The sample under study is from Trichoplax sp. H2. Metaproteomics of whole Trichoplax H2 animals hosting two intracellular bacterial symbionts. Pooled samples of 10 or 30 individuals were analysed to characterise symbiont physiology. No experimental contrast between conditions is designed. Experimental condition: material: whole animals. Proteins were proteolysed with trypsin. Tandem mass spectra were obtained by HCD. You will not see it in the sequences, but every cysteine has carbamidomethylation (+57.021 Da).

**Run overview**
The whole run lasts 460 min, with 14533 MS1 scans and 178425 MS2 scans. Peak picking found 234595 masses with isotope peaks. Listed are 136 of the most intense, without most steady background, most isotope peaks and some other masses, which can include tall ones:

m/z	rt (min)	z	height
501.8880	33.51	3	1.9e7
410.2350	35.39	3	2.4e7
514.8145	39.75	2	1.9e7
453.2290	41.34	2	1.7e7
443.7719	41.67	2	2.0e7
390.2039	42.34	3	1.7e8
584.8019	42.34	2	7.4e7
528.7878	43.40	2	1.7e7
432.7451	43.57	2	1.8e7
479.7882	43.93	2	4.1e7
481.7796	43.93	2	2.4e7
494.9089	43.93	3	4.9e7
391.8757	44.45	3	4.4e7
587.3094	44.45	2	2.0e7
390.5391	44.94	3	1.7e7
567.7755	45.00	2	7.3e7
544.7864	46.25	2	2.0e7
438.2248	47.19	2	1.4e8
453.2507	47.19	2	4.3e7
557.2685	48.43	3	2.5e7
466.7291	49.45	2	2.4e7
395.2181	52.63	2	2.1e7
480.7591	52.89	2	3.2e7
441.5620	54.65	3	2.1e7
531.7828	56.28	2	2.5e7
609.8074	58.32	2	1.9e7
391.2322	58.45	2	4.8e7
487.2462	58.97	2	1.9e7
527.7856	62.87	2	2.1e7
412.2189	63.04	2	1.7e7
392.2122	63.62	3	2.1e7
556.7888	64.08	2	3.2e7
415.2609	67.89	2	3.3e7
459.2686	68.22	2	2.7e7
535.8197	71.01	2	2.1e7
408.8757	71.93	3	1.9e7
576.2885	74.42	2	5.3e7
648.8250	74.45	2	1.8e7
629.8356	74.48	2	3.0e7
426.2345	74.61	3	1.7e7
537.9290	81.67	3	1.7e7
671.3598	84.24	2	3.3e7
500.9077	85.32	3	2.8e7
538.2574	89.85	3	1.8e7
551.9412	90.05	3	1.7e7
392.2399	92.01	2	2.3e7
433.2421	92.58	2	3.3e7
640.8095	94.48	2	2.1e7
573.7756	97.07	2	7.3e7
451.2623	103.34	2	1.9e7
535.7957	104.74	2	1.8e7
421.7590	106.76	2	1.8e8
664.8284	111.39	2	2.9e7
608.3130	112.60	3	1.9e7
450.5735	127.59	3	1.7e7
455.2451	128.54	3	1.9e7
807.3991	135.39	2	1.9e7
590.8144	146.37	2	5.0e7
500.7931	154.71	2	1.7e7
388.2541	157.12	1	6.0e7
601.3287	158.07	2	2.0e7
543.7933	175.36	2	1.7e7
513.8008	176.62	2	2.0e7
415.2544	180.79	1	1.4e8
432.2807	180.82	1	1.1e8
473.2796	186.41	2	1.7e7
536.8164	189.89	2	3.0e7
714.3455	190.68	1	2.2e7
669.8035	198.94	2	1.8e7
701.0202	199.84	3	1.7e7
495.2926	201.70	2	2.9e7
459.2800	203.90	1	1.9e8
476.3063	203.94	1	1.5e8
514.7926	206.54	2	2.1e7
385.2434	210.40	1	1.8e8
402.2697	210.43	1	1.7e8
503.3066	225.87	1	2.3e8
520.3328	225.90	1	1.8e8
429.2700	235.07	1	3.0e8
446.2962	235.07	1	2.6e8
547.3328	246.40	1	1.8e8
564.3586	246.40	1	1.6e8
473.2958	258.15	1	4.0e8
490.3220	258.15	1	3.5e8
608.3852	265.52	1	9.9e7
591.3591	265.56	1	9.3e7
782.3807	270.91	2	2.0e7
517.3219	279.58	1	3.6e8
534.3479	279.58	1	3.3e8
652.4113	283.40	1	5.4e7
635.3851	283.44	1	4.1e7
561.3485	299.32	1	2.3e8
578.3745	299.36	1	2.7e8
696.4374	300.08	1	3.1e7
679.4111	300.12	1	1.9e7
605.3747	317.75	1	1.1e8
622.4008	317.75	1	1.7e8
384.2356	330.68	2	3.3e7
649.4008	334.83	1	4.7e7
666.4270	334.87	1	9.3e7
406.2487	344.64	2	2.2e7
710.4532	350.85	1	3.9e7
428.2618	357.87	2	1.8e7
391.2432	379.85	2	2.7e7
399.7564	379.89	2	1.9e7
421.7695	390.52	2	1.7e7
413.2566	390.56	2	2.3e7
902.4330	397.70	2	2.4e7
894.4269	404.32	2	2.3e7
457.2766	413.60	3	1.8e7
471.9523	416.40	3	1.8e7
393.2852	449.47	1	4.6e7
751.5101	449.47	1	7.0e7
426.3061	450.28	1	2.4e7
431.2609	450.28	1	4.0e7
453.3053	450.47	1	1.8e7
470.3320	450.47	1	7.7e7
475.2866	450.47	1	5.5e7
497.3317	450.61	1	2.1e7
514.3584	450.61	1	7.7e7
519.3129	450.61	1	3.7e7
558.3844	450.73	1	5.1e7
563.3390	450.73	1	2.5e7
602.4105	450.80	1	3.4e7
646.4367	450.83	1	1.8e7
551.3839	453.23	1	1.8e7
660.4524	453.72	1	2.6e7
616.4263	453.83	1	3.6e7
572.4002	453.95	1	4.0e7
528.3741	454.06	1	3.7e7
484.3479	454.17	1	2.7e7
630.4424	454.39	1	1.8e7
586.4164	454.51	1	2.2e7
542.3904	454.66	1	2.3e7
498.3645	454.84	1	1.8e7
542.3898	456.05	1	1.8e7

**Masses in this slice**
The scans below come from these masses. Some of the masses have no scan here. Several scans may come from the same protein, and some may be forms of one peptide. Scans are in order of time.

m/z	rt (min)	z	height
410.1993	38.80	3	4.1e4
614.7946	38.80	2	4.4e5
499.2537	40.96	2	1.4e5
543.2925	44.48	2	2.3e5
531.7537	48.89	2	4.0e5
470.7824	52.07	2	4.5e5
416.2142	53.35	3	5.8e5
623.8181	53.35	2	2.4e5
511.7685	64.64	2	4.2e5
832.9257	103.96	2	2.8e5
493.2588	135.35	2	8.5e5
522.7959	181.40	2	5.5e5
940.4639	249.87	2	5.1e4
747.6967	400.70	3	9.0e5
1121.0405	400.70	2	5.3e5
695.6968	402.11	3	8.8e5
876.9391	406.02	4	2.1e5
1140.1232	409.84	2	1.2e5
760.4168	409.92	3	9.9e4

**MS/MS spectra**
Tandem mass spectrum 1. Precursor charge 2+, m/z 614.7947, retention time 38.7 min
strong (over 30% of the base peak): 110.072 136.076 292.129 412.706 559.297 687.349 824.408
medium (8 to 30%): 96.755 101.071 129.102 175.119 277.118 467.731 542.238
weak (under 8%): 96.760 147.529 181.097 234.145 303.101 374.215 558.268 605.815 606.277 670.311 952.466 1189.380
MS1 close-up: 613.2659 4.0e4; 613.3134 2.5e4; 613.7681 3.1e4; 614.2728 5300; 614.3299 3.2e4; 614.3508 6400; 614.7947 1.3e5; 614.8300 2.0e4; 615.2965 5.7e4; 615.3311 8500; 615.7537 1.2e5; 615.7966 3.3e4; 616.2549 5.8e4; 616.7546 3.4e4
Matched peaks: imm Y 136.076, imm H 110.072, y7 824.408, y6 687.349, y7^2 412.706, y5 559.297, int. YQ 292.129, b2 277.118, y1 175.119, imm Q 101.071, b4 542.238, parent-NH3^2 606.277, y9^2 558.268, y3 374.215, y8 952.466
Sequences that fit:
  [Acetyl]-AYQHQGQQAR | 99%

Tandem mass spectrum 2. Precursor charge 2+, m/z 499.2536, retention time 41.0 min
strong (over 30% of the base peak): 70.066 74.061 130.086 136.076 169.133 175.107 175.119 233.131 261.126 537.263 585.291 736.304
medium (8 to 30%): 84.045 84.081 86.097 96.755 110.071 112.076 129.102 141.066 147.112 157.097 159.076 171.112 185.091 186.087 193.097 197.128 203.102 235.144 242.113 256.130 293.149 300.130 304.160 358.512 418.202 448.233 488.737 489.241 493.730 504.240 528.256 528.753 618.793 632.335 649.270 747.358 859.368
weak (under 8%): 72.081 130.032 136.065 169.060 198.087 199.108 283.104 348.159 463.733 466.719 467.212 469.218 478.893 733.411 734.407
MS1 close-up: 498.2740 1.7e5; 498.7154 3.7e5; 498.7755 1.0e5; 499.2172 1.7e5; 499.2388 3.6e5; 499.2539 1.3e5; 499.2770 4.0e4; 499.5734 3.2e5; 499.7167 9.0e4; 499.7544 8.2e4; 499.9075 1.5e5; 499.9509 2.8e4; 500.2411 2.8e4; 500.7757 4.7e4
Matched peaks: y4 585.291, y1 175.119, imm L/I 86.097, b2 186.087, y3 448.233, b3 300.130, imm H 110.071, y4^2 293.149, b2-NH3 169.060, b3-NH3 283.104, y7^2 463.733
Sequences that fit:
  ANNIHCLR | 90%

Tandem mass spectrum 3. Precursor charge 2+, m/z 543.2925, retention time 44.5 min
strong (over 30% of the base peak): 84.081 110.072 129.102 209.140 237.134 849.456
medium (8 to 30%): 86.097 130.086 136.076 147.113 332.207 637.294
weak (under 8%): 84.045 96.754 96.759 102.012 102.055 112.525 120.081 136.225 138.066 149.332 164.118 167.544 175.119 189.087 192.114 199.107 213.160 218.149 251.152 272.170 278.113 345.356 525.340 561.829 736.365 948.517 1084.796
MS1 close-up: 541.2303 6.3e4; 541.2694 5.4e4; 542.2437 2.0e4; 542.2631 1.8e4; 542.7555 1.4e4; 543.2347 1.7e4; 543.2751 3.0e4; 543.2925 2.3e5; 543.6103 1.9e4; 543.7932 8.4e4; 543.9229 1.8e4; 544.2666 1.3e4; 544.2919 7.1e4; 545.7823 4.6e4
Matched peaks: no assignments
Sequences that fit: not identified

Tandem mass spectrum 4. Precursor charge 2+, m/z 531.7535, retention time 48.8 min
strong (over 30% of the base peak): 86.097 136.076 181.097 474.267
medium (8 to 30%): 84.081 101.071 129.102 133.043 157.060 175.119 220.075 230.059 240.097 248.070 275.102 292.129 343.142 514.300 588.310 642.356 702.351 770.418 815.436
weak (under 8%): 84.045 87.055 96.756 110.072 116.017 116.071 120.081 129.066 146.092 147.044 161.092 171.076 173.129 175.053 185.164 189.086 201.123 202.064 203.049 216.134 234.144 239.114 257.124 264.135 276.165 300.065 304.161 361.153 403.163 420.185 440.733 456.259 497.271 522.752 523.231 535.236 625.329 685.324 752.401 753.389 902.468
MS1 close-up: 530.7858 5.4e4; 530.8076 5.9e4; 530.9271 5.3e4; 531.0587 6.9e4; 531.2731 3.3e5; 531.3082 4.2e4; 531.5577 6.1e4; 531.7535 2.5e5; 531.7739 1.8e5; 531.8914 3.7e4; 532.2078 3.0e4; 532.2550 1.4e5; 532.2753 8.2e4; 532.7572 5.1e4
Matched peaks: imm L/I 86.097, y4 474.267, y6 702.351, a1 133.043, a2 220.075, y1 175.119, b2 248.070, y5 588.310, b3-H2O 343.142, y7 815.436, b2-H2O 230.059, b3 361.153, y8 902.468, y6-NH3 685.324, y4-H2O 456.259, parent-H2O^2 522.752, imm N 87.055, y2 276.165
Sequences that fit:
  CSLNNPTTR | 99%

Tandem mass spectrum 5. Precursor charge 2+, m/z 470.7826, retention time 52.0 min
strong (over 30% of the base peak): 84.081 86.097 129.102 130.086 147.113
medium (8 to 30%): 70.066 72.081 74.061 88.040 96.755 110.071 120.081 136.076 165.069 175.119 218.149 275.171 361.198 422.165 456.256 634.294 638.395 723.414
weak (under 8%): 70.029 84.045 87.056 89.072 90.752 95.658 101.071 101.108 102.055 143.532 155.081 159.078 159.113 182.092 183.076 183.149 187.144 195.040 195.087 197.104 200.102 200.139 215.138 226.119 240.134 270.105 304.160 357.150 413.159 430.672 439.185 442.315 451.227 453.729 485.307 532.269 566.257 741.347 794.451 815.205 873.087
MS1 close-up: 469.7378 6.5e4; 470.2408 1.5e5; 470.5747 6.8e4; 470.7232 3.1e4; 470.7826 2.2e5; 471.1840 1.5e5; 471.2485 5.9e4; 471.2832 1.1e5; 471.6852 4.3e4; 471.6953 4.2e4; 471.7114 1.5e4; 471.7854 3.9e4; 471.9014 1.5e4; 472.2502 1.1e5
Matched peaks: imm K-NH3 84.081, y1-H2O 129.102, y1 147.113, imm L/I 86.097, y1-NH3 130.086, imm P 70.066, y3 275.171, b7 723.414, b4 456.256, y2 218.149, b2-NH3 197.104, y5 485.307, y2-H2O 200.139, b8 794.451, imm E 102.055, imm E-H2O 84.045, imm K 101.108
Sequences that fit:
  GRLEPIGAK | 95%

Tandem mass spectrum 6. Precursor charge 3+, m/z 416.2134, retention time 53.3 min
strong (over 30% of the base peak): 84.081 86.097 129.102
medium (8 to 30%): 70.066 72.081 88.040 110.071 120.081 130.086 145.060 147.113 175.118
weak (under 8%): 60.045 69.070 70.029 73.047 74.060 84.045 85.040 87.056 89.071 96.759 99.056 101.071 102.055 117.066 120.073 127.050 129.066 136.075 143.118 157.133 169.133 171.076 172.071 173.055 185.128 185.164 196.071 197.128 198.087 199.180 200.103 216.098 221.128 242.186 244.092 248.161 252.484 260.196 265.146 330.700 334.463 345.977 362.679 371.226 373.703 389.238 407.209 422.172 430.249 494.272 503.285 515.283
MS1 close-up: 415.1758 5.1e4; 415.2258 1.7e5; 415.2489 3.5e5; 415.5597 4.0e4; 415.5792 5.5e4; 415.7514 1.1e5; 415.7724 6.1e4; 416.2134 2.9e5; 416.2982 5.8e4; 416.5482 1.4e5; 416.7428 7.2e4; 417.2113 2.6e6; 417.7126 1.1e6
Matched peaks: imm L/I 86.097, y1-H2O 129.102, imm K-NH3 84.081, y1 147.113, a1 88.040, y1-NH3 130.086, a2 145.060, b2 173.055, imm S 60.045, imm E-H2O 84.045, y2 260.196, imm E 102.055, int. SGA 216.098, imm N 87.056, y1^2 74.060, y9^2 494.272, y6^2 373.703, int. SGA-H2O 198.087, y3-H2O 371.226, y4 503.285, y7^2 430.249, y3 389.238, y2-H2O 242.186
Sequences that fit:
  DGSGAIDKNELK | 99%

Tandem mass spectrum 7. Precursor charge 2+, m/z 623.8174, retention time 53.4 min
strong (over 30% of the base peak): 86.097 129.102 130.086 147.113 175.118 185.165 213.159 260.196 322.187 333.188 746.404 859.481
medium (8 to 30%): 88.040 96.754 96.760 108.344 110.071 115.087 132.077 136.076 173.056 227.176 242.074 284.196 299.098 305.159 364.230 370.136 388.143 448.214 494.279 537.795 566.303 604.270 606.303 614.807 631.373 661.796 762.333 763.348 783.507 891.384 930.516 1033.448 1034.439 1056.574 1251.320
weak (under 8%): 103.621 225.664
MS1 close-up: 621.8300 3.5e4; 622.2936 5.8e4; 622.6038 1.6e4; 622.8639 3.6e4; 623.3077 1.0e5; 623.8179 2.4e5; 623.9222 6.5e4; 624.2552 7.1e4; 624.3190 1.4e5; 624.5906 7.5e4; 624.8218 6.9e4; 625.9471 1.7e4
Same neutral mass as scan 6, in a different charge state and at about the same time. Shared peaks include scan 6's b2, y1, y2 and y9^2.
Matched peaks: imm L/I 86.097, y1-H2O 129.102, y1 147.113, y2 260.196, y6 746.404, y1-NH3 130.086, y7 859.481, b5 388.143, b2 173.056, y11^2 566.303, b5-H2O 370.136, parent-H2O^2 614.807, y9^2 494.279, a1 88.040, y8 930.516, b4-H2O 299.098, y5 631.373, b3-H2O 242.074, y10-H2O 1056.574, y10^2 537.795
Sequences that fit:
  DGSGAIDKNELK | 99%

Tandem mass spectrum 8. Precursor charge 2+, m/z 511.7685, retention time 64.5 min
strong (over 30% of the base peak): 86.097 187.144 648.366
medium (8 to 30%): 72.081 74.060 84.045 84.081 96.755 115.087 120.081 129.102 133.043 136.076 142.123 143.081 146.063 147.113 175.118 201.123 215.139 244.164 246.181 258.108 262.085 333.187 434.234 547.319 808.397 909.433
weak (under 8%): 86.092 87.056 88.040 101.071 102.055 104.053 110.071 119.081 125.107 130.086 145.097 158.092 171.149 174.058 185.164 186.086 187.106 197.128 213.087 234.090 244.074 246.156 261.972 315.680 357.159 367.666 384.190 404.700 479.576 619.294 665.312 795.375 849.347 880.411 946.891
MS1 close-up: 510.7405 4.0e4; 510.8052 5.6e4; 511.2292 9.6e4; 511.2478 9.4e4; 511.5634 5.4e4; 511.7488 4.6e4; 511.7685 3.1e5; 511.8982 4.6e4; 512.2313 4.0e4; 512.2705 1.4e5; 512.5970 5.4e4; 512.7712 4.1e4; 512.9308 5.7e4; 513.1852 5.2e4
Matched peaks: imm L/I 86.097, a2 187.144, y6 648.366, y7 808.397, b2 215.139, y4 434.234, y5 547.319, y1 175.118, imm C(cam) 133.043, int. TC 262.085, imm T 74.060, y3 333.187, y8 909.433, y1-NH3 158.092, y6-H2O^2 315.680, b3-H2O 357.159, b2-H2O 197.128, int. TC-CO 234.090, y7^2 404.700, int. TC-H2O 244.074
Sequences that fit:
  ITCTITGTR | 99%

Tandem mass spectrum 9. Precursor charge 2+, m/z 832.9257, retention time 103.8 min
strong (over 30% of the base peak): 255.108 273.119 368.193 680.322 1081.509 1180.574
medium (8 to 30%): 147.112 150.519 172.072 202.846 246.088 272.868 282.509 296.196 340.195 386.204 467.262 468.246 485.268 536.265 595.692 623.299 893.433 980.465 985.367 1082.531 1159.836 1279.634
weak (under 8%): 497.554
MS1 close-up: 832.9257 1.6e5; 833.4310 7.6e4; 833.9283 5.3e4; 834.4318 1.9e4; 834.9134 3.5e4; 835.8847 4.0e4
Matched peaks: y13 1180.574, y12 1081.509, y8 680.322, b3 273.119, b4-H2O 368.193, b3-H2O 255.108, y14 1279.634, b5-H2O 467.262, b5 485.268, y11 980.465, b4 386.204, b5-NH3 468.246, y7 623.299, y10 893.433, y6 536.265, y1 147.112, b2 172.072
Sequences that fit:
  GNTLVVTSNVGSGGSTSK | 99%

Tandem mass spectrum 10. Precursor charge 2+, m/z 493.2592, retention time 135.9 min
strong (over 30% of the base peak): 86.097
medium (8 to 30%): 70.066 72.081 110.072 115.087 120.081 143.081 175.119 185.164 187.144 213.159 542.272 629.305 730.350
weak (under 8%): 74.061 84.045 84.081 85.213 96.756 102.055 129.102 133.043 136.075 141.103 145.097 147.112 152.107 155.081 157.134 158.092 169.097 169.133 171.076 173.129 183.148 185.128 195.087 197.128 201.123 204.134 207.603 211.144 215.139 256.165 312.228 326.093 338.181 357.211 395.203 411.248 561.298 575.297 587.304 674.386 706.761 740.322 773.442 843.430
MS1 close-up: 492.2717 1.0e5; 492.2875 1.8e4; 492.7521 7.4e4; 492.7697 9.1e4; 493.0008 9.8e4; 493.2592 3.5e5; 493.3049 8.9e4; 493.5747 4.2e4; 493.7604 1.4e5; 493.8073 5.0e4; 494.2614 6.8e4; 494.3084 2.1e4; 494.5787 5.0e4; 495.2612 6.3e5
Matched peaks: imm L/I 86.097, y6 730.350, y5 629.305, a2 115.087, b2 143.081, y4 542.272, imm F 120.081, int. LT-CO 187.144, y1 175.119, imm Y 136.075, int. LT 215.139, int. AL-CO 157.134, b3 256.165, int. AL 185.128, y7 843.430, y3 395.203, int. LT-H2O 197.128, imm T 74.061, b4 357.211, y2 338.181, y1-NH3 158.092
Sequences that fit:
  AALTSFGYR | 99%

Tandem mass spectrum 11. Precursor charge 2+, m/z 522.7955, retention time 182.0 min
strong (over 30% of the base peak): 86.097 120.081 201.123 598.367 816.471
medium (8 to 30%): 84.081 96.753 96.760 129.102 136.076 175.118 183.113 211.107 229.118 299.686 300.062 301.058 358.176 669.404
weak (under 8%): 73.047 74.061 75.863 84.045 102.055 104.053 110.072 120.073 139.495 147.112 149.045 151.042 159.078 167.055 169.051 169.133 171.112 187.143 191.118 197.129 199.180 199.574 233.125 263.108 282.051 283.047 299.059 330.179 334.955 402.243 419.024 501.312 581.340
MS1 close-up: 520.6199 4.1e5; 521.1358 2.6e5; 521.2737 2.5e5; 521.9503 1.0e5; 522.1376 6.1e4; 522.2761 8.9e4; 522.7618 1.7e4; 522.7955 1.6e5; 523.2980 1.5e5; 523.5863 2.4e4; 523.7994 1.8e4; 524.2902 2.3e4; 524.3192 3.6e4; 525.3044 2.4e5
Matched peaks: imm F 120.081, y5 598.367, imm L/I 86.097, a2 201.123, y7 816.471, y5^2 299.686, b3-H2O 358.176, b2 229.118, y6 669.404, y1 175.118, b2-H2O 211.107, a1 102.055, imm E-H2O 84.045, y4 501.312, int. PV 197.129, y5-NH3 581.340, y3 402.243, int. PV-CO 169.133
Sequences that fit:
  EVFAPVNLR | 99%

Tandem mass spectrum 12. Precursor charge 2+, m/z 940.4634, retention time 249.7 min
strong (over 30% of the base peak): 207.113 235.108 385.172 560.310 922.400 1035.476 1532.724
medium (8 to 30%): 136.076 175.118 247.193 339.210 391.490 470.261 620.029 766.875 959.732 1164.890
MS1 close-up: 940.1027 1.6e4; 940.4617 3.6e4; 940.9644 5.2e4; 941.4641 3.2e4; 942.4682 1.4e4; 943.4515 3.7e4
Matched peaks: y8 922.400, a2 207.113, y14 1532.724, b2 235.108, y9 1035.476, int. PDAT 385.172, y5 560.310, y1 175.118, imm Y 136.076, y14^2 766.875
Sequences that fit:
  AYIPDATLLSCDSANIR | 90%

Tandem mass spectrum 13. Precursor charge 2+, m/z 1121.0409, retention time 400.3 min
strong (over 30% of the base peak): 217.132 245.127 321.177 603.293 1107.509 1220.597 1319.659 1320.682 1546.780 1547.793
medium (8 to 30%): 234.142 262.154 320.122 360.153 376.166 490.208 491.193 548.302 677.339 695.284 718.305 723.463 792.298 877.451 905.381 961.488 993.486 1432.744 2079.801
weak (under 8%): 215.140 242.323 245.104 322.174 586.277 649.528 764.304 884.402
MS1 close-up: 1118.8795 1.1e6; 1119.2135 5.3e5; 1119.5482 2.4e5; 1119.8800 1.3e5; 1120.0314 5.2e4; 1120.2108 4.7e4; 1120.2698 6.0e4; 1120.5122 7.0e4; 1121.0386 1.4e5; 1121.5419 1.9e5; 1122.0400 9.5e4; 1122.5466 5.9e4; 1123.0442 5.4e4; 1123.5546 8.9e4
Matched peaks: y12 1319.659, y11 1220.597, int. PF 245.127, y3 321.177, y10 1107.509, y14+i 1547.793, int. PF-CO 217.132, int. PFMNI 603.293, y14 1546.780, int. PFMN 490.208, y13 1432.744, y5 548.302, b6 695.284, b8-NH3 905.381, int. PFM 376.166, b7-NH3 792.298, y8 877.451, y6 677.339, y17^2 961.488, int. FDP 360.153, int. DPFM 491.193, b3 320.122, y2 234.142
Sequences that fit:
  GFDPFMNIVLDDTVEQVSSK | 99%

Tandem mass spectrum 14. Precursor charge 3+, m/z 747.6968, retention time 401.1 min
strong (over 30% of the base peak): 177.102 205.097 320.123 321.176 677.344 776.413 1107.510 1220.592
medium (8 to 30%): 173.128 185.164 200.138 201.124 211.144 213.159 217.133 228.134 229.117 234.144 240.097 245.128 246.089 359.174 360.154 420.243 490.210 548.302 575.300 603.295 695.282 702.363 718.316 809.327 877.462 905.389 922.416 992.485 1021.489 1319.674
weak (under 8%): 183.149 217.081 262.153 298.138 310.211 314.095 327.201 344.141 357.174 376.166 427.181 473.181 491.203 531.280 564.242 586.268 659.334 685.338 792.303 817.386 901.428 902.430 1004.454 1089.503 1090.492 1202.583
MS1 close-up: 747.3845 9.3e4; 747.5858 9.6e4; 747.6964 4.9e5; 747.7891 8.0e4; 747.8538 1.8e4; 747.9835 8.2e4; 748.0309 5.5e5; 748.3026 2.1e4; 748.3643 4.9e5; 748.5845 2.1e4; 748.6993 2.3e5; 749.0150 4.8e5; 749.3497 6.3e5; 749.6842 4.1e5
The same neutral mass as scan 13, in a different charge state. The peaks in common include scan 13's y2, y3, y5, y6, y8, y10, y11 and y12.
Matched peaks: a2 177.102, y6 677.344, y3 321.176, b2 205.097, b3 320.123, y7 776.413, y10 1107.510, y11 1220.592, int. PFMNI 603.295, int. PFMN 490.210, y4 420.243, int. PF 245.128, y2 234.144, int. TV 201.124, int. IV-CO 185.164, y5 548.302, int. TV-CO 173.128, y12 1319.674, b7 809.327, int. PF-CO 217.133, y9 992.485, int. NI-CO 200.138, y8 877.462, b6 695.282, b8-NH3 905.389, int. PFMNIV 702.363, int. NI 228.134, int. MN 246.089, int. IV 213.159, int. LD 229.117, int. FDP 360.154, b8 922.416, int. MNI 359.174, b7-NH3 792.303, int. NIV 327.201, int. PFM 376.166, y10-H2O 1089.503, y6-H2O 659.334, int. VEQ 357.174, y11-H2O 1202.583, int. DT 217.081, b5 564.242, b9-NH3 1004.454, y5-NH3 531.280, int. LDD 344.141, y10-NH3 1090.492
Sequences that fit:
  GFDPFMNIVLDDTVEQVSSK | 99%

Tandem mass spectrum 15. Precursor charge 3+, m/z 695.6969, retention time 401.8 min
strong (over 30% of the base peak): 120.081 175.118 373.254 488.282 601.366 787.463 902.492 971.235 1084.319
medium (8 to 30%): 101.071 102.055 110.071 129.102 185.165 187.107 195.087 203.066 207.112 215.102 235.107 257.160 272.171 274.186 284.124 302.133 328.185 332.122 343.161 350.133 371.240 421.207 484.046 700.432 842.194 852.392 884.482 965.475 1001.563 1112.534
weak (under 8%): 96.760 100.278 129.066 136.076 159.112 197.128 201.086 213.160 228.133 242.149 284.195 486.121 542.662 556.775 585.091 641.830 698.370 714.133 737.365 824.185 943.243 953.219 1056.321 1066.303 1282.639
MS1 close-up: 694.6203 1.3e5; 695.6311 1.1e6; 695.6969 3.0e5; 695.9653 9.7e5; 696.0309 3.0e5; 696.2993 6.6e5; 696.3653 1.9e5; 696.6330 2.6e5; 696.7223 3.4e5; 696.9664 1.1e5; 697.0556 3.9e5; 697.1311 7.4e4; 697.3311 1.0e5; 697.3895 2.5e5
Matched peaks: imm F 120.081, y1 175.118, y2 272.171, b3 350.133, int. SDV-H2O 284.124, a2 207.112, b3-H2O 332.122, y3 371.240, int. DVQ 343.161, y7 852.392, y8 965.475, imm Q 101.071, int. SDV 302.133, imm H 110.071, b2 235.107, y9 1112.534, y9^2 556.775, y6 737.365, y11^2 641.830, y11 1282.639, y12^2 698.370, int. LLG 284.195
Sequences that fit:
  FSDVQLLGLFLDNHDVPR | 99%

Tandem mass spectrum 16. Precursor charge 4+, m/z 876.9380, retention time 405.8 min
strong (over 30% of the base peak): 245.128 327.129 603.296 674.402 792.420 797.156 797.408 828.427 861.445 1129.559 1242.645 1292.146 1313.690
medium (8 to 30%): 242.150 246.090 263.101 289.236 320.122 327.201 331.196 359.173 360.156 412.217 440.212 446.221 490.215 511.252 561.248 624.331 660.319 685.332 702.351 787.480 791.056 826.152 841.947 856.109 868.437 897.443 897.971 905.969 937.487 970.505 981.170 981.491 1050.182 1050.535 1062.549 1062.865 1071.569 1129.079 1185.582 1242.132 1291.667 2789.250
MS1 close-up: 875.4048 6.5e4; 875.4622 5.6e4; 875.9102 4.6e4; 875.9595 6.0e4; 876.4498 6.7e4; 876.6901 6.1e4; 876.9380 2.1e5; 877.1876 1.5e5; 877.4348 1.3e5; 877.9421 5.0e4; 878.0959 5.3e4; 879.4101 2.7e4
Matched peaks: y23^3 861.445, y14^2 792.420, int. PFMNI 603.296, y22^3 828.427, y6 674.402, y21^2 1185.582, y23^2 1291.667, b3 320.122, y22^2 1242.132, y17^2 970.505, int. MNI 359.173, y16^2 905.969, int. PFMN 490.215, int. NIV 327.201, y7 787.480, int. FDP 360.156, y15^2 841.947
Sequences that fit:
  GFDPFMNIVLDDTVEQVSSKENNHLGMVVIR at M+1 | 90%

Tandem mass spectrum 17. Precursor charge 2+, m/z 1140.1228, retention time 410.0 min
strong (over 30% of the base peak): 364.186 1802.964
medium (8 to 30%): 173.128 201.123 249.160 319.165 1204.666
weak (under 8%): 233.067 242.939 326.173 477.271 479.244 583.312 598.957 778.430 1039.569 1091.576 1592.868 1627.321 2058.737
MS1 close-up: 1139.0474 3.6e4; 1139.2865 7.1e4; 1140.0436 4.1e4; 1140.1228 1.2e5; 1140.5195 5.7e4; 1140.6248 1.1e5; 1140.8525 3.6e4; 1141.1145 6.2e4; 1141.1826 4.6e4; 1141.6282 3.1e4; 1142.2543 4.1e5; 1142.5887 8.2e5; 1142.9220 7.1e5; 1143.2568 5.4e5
Matched peaks: b3 364.186, y18 1802.964, b2 201.123, a2 173.128, y12 1204.666, int. PID 326.173, y8 778.430, y5 479.244, y11 1091.576, b4 477.271
Sequences that fit:
  SIYIPIDTTALDVVLSVSSASK | 90%

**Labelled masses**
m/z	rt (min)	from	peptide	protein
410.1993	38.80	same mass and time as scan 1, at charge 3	[Acetyl]-AYQHQGQQAR	EF-hand domain-containing protein (B3S6T4)
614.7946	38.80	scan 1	[Acetyl]-AYQHQGQQAR	EF-hand domain-containing protein (B3S6T4)
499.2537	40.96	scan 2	ANNIHCLR	Integrin alpha-2 domain-containing protein (B3RTB9)
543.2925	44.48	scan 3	unknown	-
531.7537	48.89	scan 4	CSLNNPTTR	Integrin alpha-2 domain-containing protein (B3RTB9)
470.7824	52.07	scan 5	GRLEPIGAK	Integrin alpha-2 domain-containing protein (B3RTB9)
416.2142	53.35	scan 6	DGSGAIDKNELK	EF-hand domain-containing protein (B3S6T4)
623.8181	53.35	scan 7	DGSGAIDKNELK	EF-hand domain-containing protein (B3S6T4)
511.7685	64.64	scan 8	ITCTITGTR	Integrin alpha-2 domain-containing protein (B3RTB9)
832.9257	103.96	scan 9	GNTLVVTSNVGSGGSTSK	alpha-amylase (B3S3Z8)
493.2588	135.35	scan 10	AALTSFGYR	EF-hand domain-containing protein (B3S6T4)
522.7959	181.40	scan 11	EVFAPVNLR	Integrin alpha-2 domain-containing protein (B3RTB9)
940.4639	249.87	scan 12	AYIPDATLLSCDSANIR	Integrin alpha-2 domain-containing protein (B3RTB9)
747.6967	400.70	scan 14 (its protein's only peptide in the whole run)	GFDPFMNIVLDDTVEQVSSK	Small nuclear ribonucleoprotein G (B3S395) (rests on one peptide)
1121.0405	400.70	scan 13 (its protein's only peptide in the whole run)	GFDPFMNIVLDDTVEQVSSK	Small nuclear ribonucleoprotein G (B3S395) (rests on one peptide)
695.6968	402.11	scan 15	FSDVQLLGLFLDNHDVPR	alpha-amylase (B3S3Z8)
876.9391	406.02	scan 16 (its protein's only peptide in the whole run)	GFDPFMNIVLDDTVEQVSSKENNHLGMVVIR at M+1	Small nuclear ribonucleoprotein G (B3S395) (rests on one peptide)
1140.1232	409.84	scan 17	SIYIPIDTTALDVVLSVSSASK	Integrin alpha-2 domain-containing protein (B3RTB9)
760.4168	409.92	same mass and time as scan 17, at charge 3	SIYIPIDTTALDVVLSVSSASK	Integrin alpha-2 domain-containing protein (B3RTB9)

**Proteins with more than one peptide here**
- Scans 1, 6, 7 and 10: 3 peptides of EF-hand domain-containing protein (TRIADDRAFT_30001, B3S6T4, Trichoplax adhaerens). These scans cover residues 2-11 and 96-116 of its 183 residues.
- Scans 2, 4, 5, 8, 11, 12 and 17: 7 peptides of Integrin alpha-2 domain-containing protein (TRIADDRAFT_54908, B3RTB9, Trichoplax adhaerens). These scans cover residues 522-529, 548-556, 659-667, 679-700, 839-855, 859-867 and 898-906 of its 1005 residues.
- Scans 9 and 15: 2 peptides of alpha-amylase (TRIADDRAFT_58902, B3S3Z8, Trichoplax adhaerens). These scans cover residues 285-302 and 396-413 of its 458 residues.
- Scans 13, 14 and 16: 2 peptides of Small nuclear ribonucleoprotein G (TRIADDRAFT_38015, B3S395, Trichoplax adhaerens). These scans cover residues 33-63 of its 76 residues.